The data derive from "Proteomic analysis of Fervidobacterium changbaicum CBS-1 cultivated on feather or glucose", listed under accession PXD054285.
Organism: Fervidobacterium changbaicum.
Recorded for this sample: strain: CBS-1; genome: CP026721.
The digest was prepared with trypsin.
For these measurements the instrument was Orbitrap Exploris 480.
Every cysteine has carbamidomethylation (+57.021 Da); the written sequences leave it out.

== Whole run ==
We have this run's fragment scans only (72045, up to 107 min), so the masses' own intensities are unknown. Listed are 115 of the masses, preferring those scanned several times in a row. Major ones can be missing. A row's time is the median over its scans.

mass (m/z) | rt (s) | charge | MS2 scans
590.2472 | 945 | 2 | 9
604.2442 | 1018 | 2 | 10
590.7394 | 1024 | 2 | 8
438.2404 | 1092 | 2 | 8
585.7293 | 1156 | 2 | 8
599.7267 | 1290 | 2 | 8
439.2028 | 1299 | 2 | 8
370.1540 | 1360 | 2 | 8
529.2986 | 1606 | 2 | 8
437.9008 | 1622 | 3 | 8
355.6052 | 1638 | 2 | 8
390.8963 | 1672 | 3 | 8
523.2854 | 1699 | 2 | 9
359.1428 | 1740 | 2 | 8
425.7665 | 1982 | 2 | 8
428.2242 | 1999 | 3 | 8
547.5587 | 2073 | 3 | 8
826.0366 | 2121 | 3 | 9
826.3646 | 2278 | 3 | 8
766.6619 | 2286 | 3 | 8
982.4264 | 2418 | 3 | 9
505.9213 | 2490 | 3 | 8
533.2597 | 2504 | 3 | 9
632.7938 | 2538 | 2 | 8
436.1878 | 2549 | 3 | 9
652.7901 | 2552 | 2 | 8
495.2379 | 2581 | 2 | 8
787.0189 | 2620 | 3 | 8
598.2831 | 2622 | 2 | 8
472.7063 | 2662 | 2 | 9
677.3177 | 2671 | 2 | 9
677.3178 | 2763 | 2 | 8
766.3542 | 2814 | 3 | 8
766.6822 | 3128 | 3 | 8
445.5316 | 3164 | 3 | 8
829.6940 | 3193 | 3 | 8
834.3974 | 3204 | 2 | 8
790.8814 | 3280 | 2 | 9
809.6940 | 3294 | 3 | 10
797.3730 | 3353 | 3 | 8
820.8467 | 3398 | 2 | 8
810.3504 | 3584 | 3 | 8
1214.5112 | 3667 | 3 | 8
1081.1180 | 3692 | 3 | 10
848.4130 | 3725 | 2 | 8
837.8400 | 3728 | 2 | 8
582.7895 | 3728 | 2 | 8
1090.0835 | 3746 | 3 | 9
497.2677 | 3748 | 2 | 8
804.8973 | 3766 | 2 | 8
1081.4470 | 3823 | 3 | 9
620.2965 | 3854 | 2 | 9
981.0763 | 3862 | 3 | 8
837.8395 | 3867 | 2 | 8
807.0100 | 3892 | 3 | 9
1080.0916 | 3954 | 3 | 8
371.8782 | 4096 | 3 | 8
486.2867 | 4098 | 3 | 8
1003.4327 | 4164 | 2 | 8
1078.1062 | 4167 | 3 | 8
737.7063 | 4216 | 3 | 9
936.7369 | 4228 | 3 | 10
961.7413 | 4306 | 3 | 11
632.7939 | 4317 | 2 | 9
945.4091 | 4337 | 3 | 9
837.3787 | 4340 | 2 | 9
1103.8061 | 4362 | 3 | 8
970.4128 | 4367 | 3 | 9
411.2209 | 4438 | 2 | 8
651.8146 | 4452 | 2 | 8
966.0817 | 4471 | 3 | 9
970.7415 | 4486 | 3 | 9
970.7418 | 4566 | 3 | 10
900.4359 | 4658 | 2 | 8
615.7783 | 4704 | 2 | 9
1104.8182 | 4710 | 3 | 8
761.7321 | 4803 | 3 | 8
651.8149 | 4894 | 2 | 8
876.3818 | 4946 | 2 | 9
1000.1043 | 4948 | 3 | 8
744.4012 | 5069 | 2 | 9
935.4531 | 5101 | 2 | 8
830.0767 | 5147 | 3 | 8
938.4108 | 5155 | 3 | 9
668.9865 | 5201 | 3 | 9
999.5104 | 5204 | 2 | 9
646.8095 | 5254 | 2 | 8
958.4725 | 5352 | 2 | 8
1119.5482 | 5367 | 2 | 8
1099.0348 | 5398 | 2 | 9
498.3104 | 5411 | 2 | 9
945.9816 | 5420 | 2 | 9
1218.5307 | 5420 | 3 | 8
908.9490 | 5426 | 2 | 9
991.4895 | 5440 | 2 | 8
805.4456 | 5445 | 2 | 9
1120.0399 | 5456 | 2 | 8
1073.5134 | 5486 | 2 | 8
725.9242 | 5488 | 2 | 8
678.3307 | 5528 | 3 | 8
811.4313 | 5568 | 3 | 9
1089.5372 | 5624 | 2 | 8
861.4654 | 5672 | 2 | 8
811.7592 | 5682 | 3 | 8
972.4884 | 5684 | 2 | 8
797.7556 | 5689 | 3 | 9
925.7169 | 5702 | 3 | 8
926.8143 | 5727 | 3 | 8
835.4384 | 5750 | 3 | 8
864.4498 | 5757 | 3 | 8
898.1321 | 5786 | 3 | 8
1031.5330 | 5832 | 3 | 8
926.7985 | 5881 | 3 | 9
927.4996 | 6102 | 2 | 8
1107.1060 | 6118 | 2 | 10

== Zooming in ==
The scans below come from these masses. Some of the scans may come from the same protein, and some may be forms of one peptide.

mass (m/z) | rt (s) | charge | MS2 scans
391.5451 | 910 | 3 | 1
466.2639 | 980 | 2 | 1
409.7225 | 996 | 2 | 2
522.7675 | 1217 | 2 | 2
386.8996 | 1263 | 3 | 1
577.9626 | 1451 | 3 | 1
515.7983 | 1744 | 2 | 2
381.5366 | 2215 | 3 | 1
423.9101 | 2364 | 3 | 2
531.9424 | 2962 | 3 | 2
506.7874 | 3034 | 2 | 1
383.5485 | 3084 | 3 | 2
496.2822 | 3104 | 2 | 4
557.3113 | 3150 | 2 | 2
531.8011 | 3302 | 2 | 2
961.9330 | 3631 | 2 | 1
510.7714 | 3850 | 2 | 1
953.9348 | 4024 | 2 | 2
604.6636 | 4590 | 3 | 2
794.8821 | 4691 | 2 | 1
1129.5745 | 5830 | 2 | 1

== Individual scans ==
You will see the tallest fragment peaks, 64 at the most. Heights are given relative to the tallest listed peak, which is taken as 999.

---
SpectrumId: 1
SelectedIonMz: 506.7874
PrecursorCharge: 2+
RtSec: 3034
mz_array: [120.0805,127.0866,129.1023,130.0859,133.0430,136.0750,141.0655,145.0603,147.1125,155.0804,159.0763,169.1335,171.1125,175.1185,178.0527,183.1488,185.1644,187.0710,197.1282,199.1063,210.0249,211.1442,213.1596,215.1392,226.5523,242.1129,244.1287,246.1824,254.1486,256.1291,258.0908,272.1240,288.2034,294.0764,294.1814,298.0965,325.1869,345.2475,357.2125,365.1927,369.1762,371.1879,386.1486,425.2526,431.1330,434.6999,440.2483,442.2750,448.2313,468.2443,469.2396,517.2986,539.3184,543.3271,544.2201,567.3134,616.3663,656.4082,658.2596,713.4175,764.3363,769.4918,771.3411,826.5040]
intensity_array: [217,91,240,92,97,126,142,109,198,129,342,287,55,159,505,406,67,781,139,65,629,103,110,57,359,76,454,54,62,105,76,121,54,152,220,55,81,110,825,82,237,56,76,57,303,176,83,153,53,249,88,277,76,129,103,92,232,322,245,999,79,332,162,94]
Identified fragments:
129.1023: y1-H2O
130.0859: y1-NH3
147.1125: y1
159.0763: a2
187.0710: b2
246.1824: y2
254.1486: int(PVG)
272.1240: int(VGD)
345.2475: y3
357.2125: y7(2+)
369.1762: int(PVGD)
468.2443: int(PVGDV)
517.2986: y5
567.3134: int(PVGDVV)
616.3663: y6
713.4175: y7
826.5040: y8
Ranked matches:
  GELPVGDVVK (99%)
Protein: Probable butyrate kinase (buk, A0ABX5QPS0)

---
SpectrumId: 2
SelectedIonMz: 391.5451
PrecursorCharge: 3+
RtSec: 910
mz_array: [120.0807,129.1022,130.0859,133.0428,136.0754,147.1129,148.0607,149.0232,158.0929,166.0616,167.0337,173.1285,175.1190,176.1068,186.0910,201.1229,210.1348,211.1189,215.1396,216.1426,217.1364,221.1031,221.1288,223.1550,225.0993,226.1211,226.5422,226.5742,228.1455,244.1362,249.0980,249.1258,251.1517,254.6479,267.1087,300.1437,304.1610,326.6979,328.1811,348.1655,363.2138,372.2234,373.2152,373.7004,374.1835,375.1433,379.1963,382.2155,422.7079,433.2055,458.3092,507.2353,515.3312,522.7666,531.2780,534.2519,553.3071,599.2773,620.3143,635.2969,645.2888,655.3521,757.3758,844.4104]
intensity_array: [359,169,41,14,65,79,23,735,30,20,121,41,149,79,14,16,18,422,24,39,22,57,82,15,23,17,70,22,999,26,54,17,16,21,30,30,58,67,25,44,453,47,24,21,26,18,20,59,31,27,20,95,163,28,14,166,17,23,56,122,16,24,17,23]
Identified fragments:
158.0929: y1-NH3
175.1190: y1
379.1963: y6(2+)
422.7079: y7(2+)
507.2353: y4
522.7666: y9(2+)
553.3071: b5
620.3143: y5
757.3758: y6
844.4104: y7
Ranked matches:
  KSLSHISNMR (90%)
Protein: Probable butyrate kinase (buk, A0ABX5QPS0)

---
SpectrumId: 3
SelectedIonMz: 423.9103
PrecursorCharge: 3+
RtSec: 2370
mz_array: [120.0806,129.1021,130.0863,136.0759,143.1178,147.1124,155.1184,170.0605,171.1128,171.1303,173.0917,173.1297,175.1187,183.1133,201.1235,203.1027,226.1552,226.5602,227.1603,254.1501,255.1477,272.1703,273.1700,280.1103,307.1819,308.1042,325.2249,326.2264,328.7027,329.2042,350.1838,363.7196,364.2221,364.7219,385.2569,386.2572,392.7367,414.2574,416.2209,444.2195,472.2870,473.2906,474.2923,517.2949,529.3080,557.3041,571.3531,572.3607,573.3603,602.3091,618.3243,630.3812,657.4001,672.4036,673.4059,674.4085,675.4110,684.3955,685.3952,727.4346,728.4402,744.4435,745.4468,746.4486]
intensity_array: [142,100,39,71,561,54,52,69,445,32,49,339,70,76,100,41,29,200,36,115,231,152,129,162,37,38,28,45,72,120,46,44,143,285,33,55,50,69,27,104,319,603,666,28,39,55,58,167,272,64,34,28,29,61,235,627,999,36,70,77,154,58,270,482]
Identified fragments:
129.1021: y1-H2O
130.0863: y1-NH3
147.1124: y1
173.1297: y3(2+)
444.2195: b4
517.2949: y5
529.3080: a5
557.3041: b5
Ranked matches:
  RTGELPVGDVVK (40%)
Protein: Probable butyrate kinase (buk, A0ABX5QPS0), if the peptide is right

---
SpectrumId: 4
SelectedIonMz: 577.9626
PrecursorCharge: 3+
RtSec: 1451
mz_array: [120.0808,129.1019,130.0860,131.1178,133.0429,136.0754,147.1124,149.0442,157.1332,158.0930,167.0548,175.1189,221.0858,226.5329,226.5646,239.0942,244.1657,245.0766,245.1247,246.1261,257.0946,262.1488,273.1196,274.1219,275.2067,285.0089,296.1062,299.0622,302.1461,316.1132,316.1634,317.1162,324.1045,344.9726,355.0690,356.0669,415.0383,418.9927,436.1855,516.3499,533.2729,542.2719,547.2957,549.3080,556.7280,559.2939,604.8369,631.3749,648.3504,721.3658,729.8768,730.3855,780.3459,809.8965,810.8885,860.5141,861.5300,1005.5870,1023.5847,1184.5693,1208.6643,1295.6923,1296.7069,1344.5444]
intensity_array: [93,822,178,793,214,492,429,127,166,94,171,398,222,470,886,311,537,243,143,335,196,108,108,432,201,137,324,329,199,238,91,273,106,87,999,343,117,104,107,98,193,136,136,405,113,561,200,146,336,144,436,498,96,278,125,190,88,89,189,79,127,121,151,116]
Identified fragments:
129.1019: y1-H2O
130.0860: y1-NH3
133.0429: imm C(cam)
136.0754: imm Y
147.1124: y1
246.1261: a2
273.1196: int(SGQ)
274.1219: b2
275.2067: y2
516.3499: y4
604.8369: y10(2+)
631.3749: y5
648.3504: y11(2+)
721.3658: y12-NH3(2+)
729.8768: y12(2+)
809.8965: y13(2+)
860.5141: y7
1023.5847: y8
1208.6643: y10
1295.6923: y11
1296.7069: y11+i
Ranked matches:
  LCYSGQYTKDQLKK (99%)
Protein: Probable butyrate kinase (buk, A0ABX5QPS0)

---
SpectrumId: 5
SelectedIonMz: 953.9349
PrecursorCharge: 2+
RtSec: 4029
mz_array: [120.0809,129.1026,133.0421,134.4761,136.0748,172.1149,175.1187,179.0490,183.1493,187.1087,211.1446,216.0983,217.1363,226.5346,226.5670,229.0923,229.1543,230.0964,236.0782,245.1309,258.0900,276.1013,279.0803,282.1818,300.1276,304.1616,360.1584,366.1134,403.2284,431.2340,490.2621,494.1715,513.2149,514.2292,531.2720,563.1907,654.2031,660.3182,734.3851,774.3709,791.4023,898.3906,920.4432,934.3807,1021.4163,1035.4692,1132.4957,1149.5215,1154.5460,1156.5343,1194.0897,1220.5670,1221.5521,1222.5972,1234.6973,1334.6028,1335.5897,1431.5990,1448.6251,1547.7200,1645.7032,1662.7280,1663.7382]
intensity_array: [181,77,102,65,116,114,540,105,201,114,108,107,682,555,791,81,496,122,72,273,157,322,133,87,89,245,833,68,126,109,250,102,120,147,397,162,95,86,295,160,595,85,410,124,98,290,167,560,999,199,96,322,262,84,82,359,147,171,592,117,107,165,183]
Identified fragments:
120.0809: imm F
175.1187: y1
187.1087: int(SV)
217.1363: a2
229.0923: int(NN)
245.1309: b2
300.1276: int(NNA)
304.1616: y2
360.1584: b3
403.2284: y3
490.2621: y4
734.3851: y6
774.3709: y14(2+)
791.4023: y7
920.4432: y8
1035.4692: y9
1132.4957: y10-NH3
1149.5215: y10
1220.5670: y11
1334.6028: y12
1431.5990: y13-NH3
1448.6251: y13
1547.7200: y14
1645.7032: y15-NH3
1662.7280: y15
1663.7382: y15+i
Ranked matches:
  MIDVNNANDEGPFSVER (99%)
Protein: Probable butyrate kinase (buk, A0ABX5QPS0)

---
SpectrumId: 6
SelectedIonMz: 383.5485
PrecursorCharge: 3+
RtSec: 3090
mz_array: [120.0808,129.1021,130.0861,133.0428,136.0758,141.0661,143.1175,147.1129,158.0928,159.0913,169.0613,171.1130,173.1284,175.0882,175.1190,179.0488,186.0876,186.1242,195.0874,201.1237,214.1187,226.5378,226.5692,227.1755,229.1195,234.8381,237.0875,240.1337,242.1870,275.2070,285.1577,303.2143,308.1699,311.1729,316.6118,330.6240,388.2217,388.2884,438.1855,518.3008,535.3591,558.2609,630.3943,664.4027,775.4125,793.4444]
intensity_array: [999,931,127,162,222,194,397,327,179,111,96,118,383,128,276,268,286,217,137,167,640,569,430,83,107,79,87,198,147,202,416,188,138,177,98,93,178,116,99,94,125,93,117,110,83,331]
Identified fragments:
120.0808: imm F
129.1021: y1-H2O
130.0861: y1-NH3
147.1129: y1
158.0928: a2
169.0613: b2-NH3
186.0876: b2
275.2070: y2
285.1577: int(NAV)
388.2217: y6-H2O(2+)
388.2884: y3
535.3591: y4
664.4027: y5
793.4444: y6
Ranked matches:
  ANAVEEFLKK (99%)
Protein: Probable butyrate kinase (buk, A0ABX5QPS0)

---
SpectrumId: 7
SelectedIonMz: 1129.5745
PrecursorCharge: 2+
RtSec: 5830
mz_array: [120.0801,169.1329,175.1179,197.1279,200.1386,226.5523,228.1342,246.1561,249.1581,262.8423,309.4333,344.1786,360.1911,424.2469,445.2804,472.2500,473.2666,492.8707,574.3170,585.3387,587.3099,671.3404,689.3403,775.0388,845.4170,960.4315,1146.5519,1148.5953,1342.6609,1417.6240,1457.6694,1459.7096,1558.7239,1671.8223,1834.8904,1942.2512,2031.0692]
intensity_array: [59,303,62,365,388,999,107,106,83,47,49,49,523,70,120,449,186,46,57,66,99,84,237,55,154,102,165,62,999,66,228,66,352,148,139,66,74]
Identified fragments:
169.1329: int(PV-CO)
175.1179: y1
197.1279: int(PV)
200.1386: a2
228.1342: b2
246.1561: y2
360.1911: int(PVY)
472.2500: y4
585.3387: y5
587.3099: b5
845.4170: y7
960.4315: y8
1146.5519: y10
1342.6609: y12
1457.6694: y13
1558.7239: y14
1671.8223: y15
1834.8904: y16
Ranked matches:
  NIPVYITDPVSVDEMIPEAR (99%)
Protein: Probable butyrate kinase (buk, A0ABX5QPS0)

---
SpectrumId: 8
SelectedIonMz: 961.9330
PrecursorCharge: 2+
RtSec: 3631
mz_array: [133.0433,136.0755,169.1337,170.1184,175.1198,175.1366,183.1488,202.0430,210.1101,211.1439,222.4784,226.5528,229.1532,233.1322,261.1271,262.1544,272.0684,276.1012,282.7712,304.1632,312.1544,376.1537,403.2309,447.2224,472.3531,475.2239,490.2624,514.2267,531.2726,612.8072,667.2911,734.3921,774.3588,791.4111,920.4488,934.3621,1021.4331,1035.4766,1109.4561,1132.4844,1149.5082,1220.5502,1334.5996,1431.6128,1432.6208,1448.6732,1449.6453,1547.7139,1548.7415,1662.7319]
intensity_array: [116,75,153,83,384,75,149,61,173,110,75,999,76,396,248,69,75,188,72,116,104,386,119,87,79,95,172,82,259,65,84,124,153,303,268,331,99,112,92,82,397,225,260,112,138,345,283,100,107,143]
Relative to scan 5, the neutral mass is about 16.00 Da heavier. Shared peaks include that scan's y7, y8, y9, y10, y11, y12, y14 and y15. Shifted by that mass: that scan's b2 to 261.1271, b3 to 376.1537.
Identified fragments:
175.1198: y1
233.1322: a2
261.1271: b2
304.1632: y2
312.1544: b3-CH4SO
376.1537: b3
403.2309: y3
475.2239: b4
490.2624: y4
734.3921: y6
791.4111: y7
920.4488: y8
1035.4766: y9
1132.4844: y10-NH3
1149.5082: y10
1220.5502: y11
1334.5996: y12
1431.6128: y13-NH3
1432.6208: y13-NH3+i
1547.7139: y14
1662.7319: y15
Ranked matches:
  M(ox)IDVNNANDEGPFSVER (99%)
Protein: Probable butyrate kinase (buk, A0ABX5QPS0)

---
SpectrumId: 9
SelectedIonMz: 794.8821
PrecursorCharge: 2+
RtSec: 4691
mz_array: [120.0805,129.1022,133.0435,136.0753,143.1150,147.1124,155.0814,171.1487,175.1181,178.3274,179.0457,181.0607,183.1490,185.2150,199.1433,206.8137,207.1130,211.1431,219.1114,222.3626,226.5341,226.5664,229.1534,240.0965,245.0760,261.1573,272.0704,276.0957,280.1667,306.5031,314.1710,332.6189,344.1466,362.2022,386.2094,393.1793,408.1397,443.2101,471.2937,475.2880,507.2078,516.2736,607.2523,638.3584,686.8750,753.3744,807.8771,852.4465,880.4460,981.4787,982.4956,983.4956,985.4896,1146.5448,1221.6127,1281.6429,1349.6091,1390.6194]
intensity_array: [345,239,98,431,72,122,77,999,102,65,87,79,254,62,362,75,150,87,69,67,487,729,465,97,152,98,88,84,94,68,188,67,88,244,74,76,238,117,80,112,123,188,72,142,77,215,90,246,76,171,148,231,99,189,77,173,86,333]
Identified fragments:
129.1022: y1-H2O
136.0753: imm Y
147.1124: y1
171.1487: a2
199.1433: b2
261.1573: y2
314.1710: b3
344.1466: int(VDE)
362.2022: y3
408.1397: int(DEY)
443.2101: b4
475.2880: y4
507.2078: int(VDEY)
638.3584: y5
753.3744: y6
852.4465: y7
983.4956: y8
1146.5448: y9
1390.6194: y11
Ranked matches:
  VVDEYMVDYLTNK (99%)
Protein: Probable butyrate kinase (buk, A0ABX5QPS0)

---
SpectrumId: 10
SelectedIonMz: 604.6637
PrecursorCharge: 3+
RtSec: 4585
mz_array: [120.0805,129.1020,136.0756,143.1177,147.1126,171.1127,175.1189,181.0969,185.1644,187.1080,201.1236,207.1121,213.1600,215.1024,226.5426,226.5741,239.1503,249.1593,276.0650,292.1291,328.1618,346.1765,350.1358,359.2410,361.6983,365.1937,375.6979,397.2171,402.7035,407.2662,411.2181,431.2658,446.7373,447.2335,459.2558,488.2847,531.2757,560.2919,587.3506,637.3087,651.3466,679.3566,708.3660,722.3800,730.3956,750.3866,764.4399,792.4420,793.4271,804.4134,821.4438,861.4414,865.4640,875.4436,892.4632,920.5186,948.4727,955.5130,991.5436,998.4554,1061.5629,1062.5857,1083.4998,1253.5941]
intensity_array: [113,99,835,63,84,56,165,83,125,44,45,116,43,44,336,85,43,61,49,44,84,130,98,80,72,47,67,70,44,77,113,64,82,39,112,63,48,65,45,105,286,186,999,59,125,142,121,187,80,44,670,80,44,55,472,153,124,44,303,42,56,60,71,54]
Identified fragments:
136.0756: imm Y
143.1177: int(AV-CO)
171.1127: int(AV)
175.1189: y1
185.1644: int(VI-CO)
213.1600: int(VI)
346.1765: y6-NH3(2+)
359.2410: y3
365.1937: b3
375.6979: b7(2+)
402.7035: b8-NH3(2+)
411.2181: b8(2+)
446.7373: b9(2+)
488.2847: y4
637.3087: b6
651.3466: y5
708.3660: y6
750.3866: b7
804.4134: b8-NH3
821.4438: y7
875.4436: b9-NH3
892.4632: b9
920.5186: y8
991.5436: b10
1062.5857: y10
Ranked matches:
  VQHASNLAAVIGYELAR (99%)
Protein: Probable butyrate kinase (buk, A0ABX5QPS0)
Another precursor seems to contribute: YADVLAVTDHCYFLK, 3+, precursor 605.63. Ions: y1 147.1126, b3 350.1358, y3 407.2662, b9 948.4727, y8 1083.4998, y10 1253.5941

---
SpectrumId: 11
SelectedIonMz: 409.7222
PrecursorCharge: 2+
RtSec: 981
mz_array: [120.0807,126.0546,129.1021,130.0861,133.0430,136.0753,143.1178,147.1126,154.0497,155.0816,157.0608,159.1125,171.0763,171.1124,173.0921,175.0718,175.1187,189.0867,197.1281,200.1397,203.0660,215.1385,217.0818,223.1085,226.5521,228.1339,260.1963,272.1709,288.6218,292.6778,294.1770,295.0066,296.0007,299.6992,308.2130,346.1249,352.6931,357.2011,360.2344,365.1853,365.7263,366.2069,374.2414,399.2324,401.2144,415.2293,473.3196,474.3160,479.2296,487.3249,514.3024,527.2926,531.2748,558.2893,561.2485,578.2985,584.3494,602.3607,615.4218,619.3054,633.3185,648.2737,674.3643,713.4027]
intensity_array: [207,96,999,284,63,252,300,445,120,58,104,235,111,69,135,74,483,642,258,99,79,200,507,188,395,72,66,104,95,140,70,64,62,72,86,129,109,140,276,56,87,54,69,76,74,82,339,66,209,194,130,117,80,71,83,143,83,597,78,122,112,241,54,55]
Identified fragments:
175.1187: y1
189.0867: a2
217.0818: b2
292.6778: y5-H2O(2+)
346.1249: b3
357.2011: y6-H2O(2+)
360.2344: y3
366.2069: y6(2+)
473.3196: y4
584.3494: y5-H2O
602.3607: y5
Ranked matches:
  SEELGKR (98%)
Protein: Probable butyrate kinase (buk, A0ABX5QPS0)

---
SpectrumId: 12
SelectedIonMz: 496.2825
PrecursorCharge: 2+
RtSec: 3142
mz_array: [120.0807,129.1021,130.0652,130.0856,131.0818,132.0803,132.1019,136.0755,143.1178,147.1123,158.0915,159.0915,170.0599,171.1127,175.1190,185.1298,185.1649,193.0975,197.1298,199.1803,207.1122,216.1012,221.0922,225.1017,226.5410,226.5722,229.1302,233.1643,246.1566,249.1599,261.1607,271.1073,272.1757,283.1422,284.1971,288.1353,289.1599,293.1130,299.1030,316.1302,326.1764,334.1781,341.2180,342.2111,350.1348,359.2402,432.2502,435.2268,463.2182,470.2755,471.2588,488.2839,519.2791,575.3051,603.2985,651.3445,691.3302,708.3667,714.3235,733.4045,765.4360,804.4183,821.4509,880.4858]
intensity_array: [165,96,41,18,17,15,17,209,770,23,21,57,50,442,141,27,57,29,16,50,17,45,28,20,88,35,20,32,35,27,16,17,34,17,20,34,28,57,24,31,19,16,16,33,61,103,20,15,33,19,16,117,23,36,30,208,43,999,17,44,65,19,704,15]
Relative to scan 10, the neutral mass is about 820.42 Da lighter. Recurring here: that scan's y1, y3, y4, y5, y6 and y7.
Identified fragments:
136.0755: imm Y
143.1178: a2
158.0915: y1-NH3
171.1127: b2
175.1190: y1
185.1298: int(LA)
193.0975: int(GY-CO)
221.0922: int(GY)
229.1302: y2-NH3
246.1566: y2
284.1971: b3
293.1130: int(YE)
326.1764: y5(2+)
334.1781: int(IGY)
341.2180: b4
342.2111: y3-NH3
350.1348: int(GYE)
359.2402: y3
463.2182: int(IGYE)
470.2755: y4-H2O
471.2588: y4-NH3
488.2839: y4
651.3445: y5
708.3667: y6
804.4183: y7-NH3
821.4509: y7
Ranked matches:
  AVIGYELAR (99%)
Protein: Probable butyrate kinase (buk, A0ABX5QPS0)

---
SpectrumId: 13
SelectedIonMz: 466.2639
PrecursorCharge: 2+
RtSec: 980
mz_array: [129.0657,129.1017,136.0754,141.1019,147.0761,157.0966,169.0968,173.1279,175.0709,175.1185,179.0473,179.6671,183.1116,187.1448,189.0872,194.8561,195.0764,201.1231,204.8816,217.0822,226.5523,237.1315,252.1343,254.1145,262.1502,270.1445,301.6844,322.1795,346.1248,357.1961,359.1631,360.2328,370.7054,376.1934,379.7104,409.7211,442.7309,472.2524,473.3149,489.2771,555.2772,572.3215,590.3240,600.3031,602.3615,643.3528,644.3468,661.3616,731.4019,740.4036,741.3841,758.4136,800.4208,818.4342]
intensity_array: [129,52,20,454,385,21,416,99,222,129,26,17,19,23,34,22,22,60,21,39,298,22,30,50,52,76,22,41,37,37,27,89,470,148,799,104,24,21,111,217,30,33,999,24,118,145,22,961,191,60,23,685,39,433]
Compared with scan 11, this peptide measures about 113.08 Da heavier. Recurring here: scan 11's y1, y3, y4 and y5.
Identified fragments:
173.1279: a2
175.1185: y1
183.1116: b2-H2O
201.1231: b2
301.6844: y5(2+)
357.1961: y6-H2O(2+)
360.2328: y3
409.7211: y7(2+)
473.3149: y4
602.3615: y5
731.4019: y6
800.4208: y7-H2O
818.4342: y7
Ranked matches:
  ISEELGKR (95%)
Protein: Probable butyrate kinase (buk, A0ABX5QPS0)

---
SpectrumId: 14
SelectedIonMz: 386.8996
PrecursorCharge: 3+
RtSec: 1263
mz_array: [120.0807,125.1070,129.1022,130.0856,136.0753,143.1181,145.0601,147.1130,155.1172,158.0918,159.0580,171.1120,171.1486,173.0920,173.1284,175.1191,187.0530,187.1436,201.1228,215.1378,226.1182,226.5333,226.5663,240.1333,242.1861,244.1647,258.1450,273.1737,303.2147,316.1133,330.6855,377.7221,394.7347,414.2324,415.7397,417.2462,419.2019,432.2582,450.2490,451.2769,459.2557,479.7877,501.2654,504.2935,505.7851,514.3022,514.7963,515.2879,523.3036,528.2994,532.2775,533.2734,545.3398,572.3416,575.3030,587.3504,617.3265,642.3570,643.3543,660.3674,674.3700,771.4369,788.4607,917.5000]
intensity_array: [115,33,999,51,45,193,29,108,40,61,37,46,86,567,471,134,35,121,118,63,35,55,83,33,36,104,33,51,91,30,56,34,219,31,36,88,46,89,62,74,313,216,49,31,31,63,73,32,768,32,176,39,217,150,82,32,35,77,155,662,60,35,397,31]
Identified fragments:
129.1022: y1-H2O
130.0856: y1-NH3
143.1181: int(GI-CO)
145.0601: int(SG)
147.1130: y1
171.1120: int(GI)
173.1284: a2
201.1228: b2
240.1333: b3-H2O
242.1861: int(IK)
258.1450: b3
273.1737: y4(2+)
303.2147: y2
330.6855: y5(2+)
394.7347: y6(2+)
414.2324: int(GIKD)
432.2582: y3
451.2769: y7(2+)
479.7877: y8(2+)
514.3022: y9-H2O(2+)
523.3036: y9(2+)
545.3398: y4
642.3570: y5-H2O
660.3674: y5
771.4369: y6-NH3
788.4607: y6
Ranked matches:
  LSGIKDIERK (99%)
Protein: Probable butyrate kinase (buk, A0ABX5QPS0)

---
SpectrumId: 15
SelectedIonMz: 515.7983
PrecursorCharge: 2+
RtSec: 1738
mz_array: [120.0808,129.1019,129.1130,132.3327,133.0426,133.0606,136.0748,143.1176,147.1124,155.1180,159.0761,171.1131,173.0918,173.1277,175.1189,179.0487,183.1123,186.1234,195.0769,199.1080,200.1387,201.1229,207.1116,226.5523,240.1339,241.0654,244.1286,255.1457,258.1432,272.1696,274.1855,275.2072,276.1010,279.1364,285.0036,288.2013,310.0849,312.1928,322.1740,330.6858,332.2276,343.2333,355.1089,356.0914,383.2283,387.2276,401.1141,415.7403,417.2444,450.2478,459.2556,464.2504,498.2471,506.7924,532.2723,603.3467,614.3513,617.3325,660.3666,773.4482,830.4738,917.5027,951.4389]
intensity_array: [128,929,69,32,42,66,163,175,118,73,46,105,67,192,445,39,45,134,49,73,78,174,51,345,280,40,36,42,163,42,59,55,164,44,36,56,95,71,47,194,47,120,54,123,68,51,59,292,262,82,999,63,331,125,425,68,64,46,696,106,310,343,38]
Against scan 14, the neutral mass is about 128.09 Da lighter. Recurring here: scan 14's b2 and b3. Shifted by that mass, divided by the ion's charge: that scan's y2 to 175.1189 (y1 here), y4 to 417.2444 (y3 here), y5 to 532.2723 (y4 here), y6 to 660.3666 (y5 here), y6(2+) to 330.6858 (y5(2+) here).
Identified fragments:
129.1130: imm R
143.1176: int(GI-CO)
171.1131: int(GI)
173.1277: a2
175.1189: y1
183.1123: b2-H2O
201.1229: b2
240.1339: b3-H2O
244.1286: int(KD)
258.1432: b3
322.1740: y5-NH3(2+)
330.6858: y5(2+)
387.2276: y6(2+)
415.7403: y7(2+)
417.2444: y3
450.2478: y8-H2O(2+)
459.2556: y8(2+)
506.7924: p-H2O(2+)
532.2723: y4
614.3513: b6
660.3666: y5
773.4482: y6
830.4738: y7
917.5027: y8
Ranked matches:
  LSGIKDIER (99%)
Protein: Probable butyrate kinase (buk, A0ABX5QPS0)

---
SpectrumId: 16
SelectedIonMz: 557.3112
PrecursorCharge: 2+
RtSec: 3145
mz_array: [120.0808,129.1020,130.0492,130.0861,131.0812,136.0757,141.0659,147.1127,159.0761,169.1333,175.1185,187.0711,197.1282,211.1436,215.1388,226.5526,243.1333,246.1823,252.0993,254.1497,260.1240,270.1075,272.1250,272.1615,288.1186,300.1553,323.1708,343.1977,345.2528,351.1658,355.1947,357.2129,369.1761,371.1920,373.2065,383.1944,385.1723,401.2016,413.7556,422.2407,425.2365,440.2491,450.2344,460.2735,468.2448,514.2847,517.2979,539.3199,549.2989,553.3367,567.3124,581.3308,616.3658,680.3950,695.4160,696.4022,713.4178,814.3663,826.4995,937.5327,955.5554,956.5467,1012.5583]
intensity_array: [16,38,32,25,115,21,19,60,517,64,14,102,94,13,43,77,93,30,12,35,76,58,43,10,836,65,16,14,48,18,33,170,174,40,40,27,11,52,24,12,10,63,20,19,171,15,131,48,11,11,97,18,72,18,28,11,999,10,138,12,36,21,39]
Relative to scan 1, this peptide measures about 101.05 Da heavier. Shared peaks include that scan's y1, y2, y3, y5, y6, y7, y7(2+) and y8. Shifted by that mass: scan 1's b2 to 288.1186 (b3 here).
Identified fragments:
129.1020: y1-H2O
130.0861: y1-NH3
131.0812: a2
141.0659: b2-H2O
147.1127: y1
159.0761: b2
169.1333: int(PV-CO)
187.0711: int(GE)
197.1282: int(PV)
211.1436: int(LP)
215.1388: int(EL-CO)
243.1333: int(EL)
246.1823: y2
254.1497: int(PVG)
260.1240: a3
270.1075: b3-H2O
272.1250: int(VGD)
288.1186: b3
300.1553: int(GEL)
345.2528: y3
357.2129: y7(2+)
369.1761: int(PVGD)
371.1920: int(VGDV)
373.2065: a4
383.1944: b4-H2O
401.2016: b4
413.7556: y8(2+)
460.2735: y4
468.2448: int(PVGDV)
517.2979: y5
567.3124: int(PVGDVV)
616.3658: y6
695.4160: y7-H2O
713.4178: y7
826.4995: y8
937.5327: y9-H2O
955.5554: y9
1012.5583: y10
Ranked matches:
  TGELPVGDVVK (99%)
Protein: Probable butyrate kinase (buk, A0ABX5QPS0)

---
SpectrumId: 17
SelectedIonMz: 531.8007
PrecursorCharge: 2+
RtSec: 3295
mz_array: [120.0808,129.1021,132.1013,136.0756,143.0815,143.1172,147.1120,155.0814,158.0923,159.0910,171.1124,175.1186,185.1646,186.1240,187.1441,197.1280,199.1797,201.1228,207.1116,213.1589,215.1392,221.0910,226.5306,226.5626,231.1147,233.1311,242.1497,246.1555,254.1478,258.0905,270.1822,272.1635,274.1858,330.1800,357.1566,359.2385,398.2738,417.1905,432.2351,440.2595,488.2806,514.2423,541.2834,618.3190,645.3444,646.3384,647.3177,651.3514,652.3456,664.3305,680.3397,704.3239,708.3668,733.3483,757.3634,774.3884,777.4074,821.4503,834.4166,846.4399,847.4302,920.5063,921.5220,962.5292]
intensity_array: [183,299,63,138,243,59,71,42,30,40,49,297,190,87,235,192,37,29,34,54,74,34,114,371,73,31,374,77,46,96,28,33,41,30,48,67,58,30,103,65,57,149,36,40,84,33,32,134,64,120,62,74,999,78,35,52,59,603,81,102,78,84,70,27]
Compared with scan 12, the neutral mass is about 71.04 Da heavier. Shared peaks include that scan's y1, y2, y3, y4, y5, y6 and y7. Shifted by that mass: that scan's b2 to 242.1497 (b3 here).
Identified fragments:
136.0756: imm Y
143.0815: b2
143.1172: int(AV-CO)
158.0923: y1-NH3
171.1124: int(AV)
175.1186: y1
185.1646: int(VI-CO)
213.1589: int(VI)
221.0910: int(GY)
242.1497: b3
246.1555: y2
270.1822: int(VIG)
359.2385: y3
488.2806: y4
651.3514: y5
708.3668: y6
821.4503: y7
Ranked matches:
  AAVIGYELAR (99%)
Protein: Probable butyrate kinase (buk, A0ABX5QPS0)

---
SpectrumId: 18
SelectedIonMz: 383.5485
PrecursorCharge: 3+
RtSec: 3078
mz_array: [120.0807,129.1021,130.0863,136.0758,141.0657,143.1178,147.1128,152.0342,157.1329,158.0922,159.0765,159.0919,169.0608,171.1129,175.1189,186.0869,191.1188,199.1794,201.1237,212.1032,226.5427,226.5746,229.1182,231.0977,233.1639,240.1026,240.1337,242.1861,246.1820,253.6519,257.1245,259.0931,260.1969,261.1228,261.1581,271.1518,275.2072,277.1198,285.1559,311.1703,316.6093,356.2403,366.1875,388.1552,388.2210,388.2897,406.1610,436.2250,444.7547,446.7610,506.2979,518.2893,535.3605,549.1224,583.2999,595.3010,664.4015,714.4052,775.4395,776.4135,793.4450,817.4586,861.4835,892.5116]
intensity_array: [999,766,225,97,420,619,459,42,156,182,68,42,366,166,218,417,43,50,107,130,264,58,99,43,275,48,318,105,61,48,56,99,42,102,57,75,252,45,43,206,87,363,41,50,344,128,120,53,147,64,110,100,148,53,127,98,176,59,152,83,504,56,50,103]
The same precursor as scan 6 and at about the same time. Shared peaks include scan 6's b2, y1, y2, y3, y4, y5 and y6.
Identified fragments:
120.0807: imm F
129.1021: y1-H2O
130.0863: y1-NH3
143.1178: int(AV-CO)
147.1128: y1
158.0922: a2
169.0608: b2-NH3
171.1129: int(AV)
186.0869: b2
201.1237: int(VE-CO)
229.1182: int(VE)
231.0977: int(EE-CO)
233.1639: int(FL-CO)
242.1861: int(LK)
257.1245: b3
259.0931: int(EE)
261.1581: int(FL)
275.2072: y2
277.1198: int(EF)
285.1559: int(NAV)
388.2210: y6-H2O(2+)
388.2897: y3
406.1610: int(EEF)
446.7610: y7(2+)
535.3605: y4
664.4015: y5
775.4395: y6-H2O
776.4135: y6-NH3
793.4450: y6
892.5116: y7
Ranked matches:
  ANAVEEFLKK (99%)
Protein: Probable butyrate kinase (buk, A0ABX5QPS0)

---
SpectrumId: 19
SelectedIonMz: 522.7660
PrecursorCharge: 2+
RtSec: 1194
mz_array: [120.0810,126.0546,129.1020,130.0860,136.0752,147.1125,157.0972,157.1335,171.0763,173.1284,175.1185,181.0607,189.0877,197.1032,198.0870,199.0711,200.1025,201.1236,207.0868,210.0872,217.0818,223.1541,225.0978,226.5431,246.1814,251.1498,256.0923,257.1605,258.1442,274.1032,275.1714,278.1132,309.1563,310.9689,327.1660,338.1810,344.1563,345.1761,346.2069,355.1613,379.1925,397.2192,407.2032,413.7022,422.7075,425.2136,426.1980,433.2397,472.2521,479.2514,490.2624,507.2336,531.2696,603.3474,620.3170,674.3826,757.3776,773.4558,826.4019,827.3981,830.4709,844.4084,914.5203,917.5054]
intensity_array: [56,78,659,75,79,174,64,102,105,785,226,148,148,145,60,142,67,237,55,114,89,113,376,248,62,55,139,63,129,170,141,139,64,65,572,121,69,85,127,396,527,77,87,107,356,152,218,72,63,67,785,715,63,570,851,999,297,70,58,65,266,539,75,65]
Compared with scan 2, the neutral mass is about 128.10 Da lighter. The peaks in common include that scan's y1, y4, y5, y6, y6(2+), y7 and y7(2+). Moved by the same mass: scan 2's b5 to 425.2136 (b4 here).
Identified fragments:
173.1284: a2
175.1185: y1
201.1236: b2
338.1810: int(LSH)
379.1925: y6(2+)
397.2192: a4
407.2032: b4-H2O
413.7022: y7-H2O(2+)
422.7075: y7(2+)
425.2136: b4
479.2514: y8(2+)
507.2336: y4
620.3170: y5
757.3776: y6
826.4019: y7-H2O
844.4084: y7
Ranked matches:
  SLSHISNMR (99%)
Protein: Probable butyrate kinase (buk, A0ABX5QPS0)

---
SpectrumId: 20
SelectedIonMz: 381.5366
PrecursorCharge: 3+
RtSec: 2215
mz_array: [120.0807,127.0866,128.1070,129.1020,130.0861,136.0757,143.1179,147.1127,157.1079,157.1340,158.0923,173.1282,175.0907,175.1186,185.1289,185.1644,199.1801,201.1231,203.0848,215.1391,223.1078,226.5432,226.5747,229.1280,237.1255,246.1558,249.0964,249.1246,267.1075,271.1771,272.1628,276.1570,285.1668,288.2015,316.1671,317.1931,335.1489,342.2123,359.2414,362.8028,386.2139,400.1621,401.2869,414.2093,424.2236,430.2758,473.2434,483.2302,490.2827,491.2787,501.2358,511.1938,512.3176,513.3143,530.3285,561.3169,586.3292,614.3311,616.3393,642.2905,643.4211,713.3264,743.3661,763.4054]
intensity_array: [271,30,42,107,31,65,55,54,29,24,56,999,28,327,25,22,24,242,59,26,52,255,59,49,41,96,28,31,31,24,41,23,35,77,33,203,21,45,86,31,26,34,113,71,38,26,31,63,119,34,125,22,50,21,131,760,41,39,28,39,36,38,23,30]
Identified fragments:
120.0807: imm F
157.1079: y1-H2O
158.0923: y1-NH3
175.1186: y1
215.1391: a2
229.1280: y2-NH3
246.1558: y2
317.1931: y3
400.1621: int(HFD)
430.2758: y4
616.3393: y6
642.2905: b5
713.3264: b6
763.4054: y7
Ranked matches:
  IEHFDAIAAR (99%)
Protein: Probable butyrate kinase (buk, A0ABX5QPS0)

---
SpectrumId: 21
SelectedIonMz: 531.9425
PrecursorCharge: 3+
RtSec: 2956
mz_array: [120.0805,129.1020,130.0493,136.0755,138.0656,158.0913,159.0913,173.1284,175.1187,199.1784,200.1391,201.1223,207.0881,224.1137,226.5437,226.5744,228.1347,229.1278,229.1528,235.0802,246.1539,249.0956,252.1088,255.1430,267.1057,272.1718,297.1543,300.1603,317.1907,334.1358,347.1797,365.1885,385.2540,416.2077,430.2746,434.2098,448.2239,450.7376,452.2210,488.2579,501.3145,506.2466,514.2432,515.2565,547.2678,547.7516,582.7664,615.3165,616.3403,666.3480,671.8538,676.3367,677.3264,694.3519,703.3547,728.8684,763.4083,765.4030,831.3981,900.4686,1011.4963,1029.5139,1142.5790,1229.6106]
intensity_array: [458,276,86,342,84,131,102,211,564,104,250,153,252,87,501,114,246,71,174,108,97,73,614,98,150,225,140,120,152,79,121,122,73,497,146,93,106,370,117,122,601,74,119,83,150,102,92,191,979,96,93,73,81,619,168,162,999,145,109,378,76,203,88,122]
Against scan 20, the neutral mass is about 451.22 Da heavier. Recurring here: scan 20's y1, y2, y3, y4, y6 and y7.
Identified fragments:
120.0805: imm F
158.0913: y1-NH3
173.1284: int(LS-CO)
175.1187: y1
200.1391: int(NL-CO)
201.1223: int(LS)
224.1137: a2
228.1347: int(NL)
229.1278: y2-NH3
235.0802: b2-NH3
246.1539: y2
249.0956: int(EH-H2O)
252.1088: b2
267.1057: int(EH)
300.1603: y6-NH3(2+)
317.1907: y3
334.1358: int(FDA)
347.1797: b3-H2O
365.1885: b3
416.2077: b7(2+)
430.2746: y4
434.2098: b4-H2O
450.7376: y8(2+)
452.2210: b4
501.3145: y5
506.2466: y9-H2O(2+)
515.2565: y9(2+)
582.7664: b10(2+)
615.3165: y11(2+)
616.3403: y6
671.8538: y12(2+)
676.3367: b6-H2O
677.3264: b6-NH3
694.3519: b6
728.8684: y13(2+)
763.4083: y7
831.3981: b7
900.4686: y8
1011.4963: y9-H2O
1029.5139: y9
1142.5790: y10
1229.6106: y11
Ranked matches:
  HNLSIEHFDAIAAR (99%)
Protein: Probable butyrate kinase (buk, A0ABX5QPS0)

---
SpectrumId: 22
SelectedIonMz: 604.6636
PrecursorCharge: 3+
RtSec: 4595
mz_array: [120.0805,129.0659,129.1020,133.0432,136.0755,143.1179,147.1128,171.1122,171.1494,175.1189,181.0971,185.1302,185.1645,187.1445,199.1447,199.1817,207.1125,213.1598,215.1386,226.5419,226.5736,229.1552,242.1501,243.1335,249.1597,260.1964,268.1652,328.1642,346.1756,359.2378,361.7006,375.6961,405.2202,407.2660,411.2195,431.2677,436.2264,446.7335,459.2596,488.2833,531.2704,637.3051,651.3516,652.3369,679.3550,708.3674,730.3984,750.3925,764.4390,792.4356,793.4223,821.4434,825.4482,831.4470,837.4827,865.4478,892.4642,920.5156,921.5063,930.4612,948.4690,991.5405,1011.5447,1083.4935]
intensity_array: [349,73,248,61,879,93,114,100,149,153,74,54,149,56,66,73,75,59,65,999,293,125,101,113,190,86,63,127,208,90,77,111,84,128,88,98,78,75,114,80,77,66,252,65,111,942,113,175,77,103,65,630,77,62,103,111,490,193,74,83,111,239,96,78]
Same precursor as scan 10 and at about the same time. Recurring here: scan 10's b10, y1, y3, y4, y5, y6, y7 and y8.
Identified fragments:
136.0755: imm Y
143.1179: int(AV-CO)
171.1122: int(AV)
175.1189: y1
185.1302: int(LA)
185.1645: int(VI-CO)
213.1598: int(VI)
215.1386: int(EL-CO)
242.1501: int(AAV)
243.1335: int(EL)
346.1756: y6-NH3(2+)
359.2378: y3
375.6961: b7(2+)
411.2195: b8(2+)
436.2264: b4
446.7335: b9(2+)
488.2833: y4
637.3051: b6
651.3516: y5
708.3674: y6
750.3925: b7
821.4434: y7
892.4642: b9
920.5156: y8
991.5405: b10
Ranked matches:
  VQHASNLAAVIGYELAR (99%)
Protein: Probable butyrate kinase (buk, A0ABX5QPS0)

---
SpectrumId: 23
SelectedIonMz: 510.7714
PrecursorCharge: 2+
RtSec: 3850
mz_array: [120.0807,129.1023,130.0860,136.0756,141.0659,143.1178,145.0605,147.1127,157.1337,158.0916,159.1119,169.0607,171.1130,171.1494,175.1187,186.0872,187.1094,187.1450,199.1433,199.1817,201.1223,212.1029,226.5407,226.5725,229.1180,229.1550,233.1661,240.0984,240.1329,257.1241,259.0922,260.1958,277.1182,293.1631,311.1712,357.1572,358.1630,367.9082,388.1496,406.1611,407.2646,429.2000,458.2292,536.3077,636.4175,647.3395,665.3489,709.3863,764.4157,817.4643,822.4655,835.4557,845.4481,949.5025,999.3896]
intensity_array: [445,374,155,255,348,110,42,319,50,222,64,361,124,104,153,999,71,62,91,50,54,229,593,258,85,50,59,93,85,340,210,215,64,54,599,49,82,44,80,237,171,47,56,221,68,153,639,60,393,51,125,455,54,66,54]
Against scan 6, this peptide measures about 128.10 Da lighter. Recurring here: that scan's b2 and y1. Moved by the same mass: that scan's y3 to 260.1958 (y2 here), y4 to 407.2646 (y3 here), y5 to 536.3077 (y4 here), y6 to 665.3489 (y5 here).
Identified fragments:
120.0807: imm F
129.1023: y1-H2O
130.0860: y1-NH3
143.1178: int(AV-CO)
147.1127: y1
158.0916: a2
169.0607: b2-NH3
171.1130: int(AV)
186.0872: b2
201.1223: int(VE-CO)
229.1180: int(VE)
240.0984: b3-NH3
257.1241: b3
259.0922: int(EE)
260.1958: y2
277.1182: int(EF)
358.1630: int(VEE)
388.1496: int(EEF-H2O)
406.1611: int(EEF)
407.2646: y3
429.2000: int(AVEE)
536.3077: y4
647.3395: y5-H2O
665.3489: y5
764.4157: y6
835.4557: y7
949.5025: y8
Ranked matches:
  ANAVEEFLK (99%)
Protein: Probable butyrate kinase (buk, A0ABX5QPS0)

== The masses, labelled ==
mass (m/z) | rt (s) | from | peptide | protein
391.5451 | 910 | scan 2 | KSLSHISNMR | buk
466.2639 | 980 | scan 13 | ISEELGKR | buk
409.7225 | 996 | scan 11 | SEELGKR | buk
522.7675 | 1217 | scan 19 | SLSHISNMR | buk
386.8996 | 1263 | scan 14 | LSGIKDIERK | buk
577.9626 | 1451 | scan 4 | LCYSGQYTKDQLKK | buk
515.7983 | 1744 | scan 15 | LSGIKDIER | buk
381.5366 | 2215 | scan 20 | IEHFDAIAAR | buk
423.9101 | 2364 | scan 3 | RTGELPVGDVVK (only a guess) | buk, if the peptide is right
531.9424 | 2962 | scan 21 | HNLSIEHFDAIAAR | buk
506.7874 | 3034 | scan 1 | GELPVGDVVK | buk
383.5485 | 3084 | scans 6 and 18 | ANAVEEFLKK | buk
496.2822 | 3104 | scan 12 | AVIGYELAR | buk
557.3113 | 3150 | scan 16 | TGELPVGDVVK | buk
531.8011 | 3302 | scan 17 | AAVIGYELAR | buk
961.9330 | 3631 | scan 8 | M(ox)IDVNNANDEGPFSVER | buk
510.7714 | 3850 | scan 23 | ANAVEEFLK | buk
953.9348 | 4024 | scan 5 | MIDVNNANDEGPFSVER | buk
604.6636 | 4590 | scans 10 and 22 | VQHASNLAAVIGYELAR | buk
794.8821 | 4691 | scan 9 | VVDEYMVDYLTNK | buk
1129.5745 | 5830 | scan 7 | NIPVYITDPVSVDEMIPEAR | buk

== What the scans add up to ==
- Scans 1, 2, 4, 5, 6, 7, 8, 9, 10, 11, 12, 13, 14, 15, 16, 17, 18, 19, 20, 21, 22 and 23: 19 peptides of Probable butyrate kinase (buk, A0ABX5QPS0). These scans cover residues 50-73, 86-98, 101-117, 122-160, 166-173 and 198-239 of its 358 residues. Scan 3 may belong here too.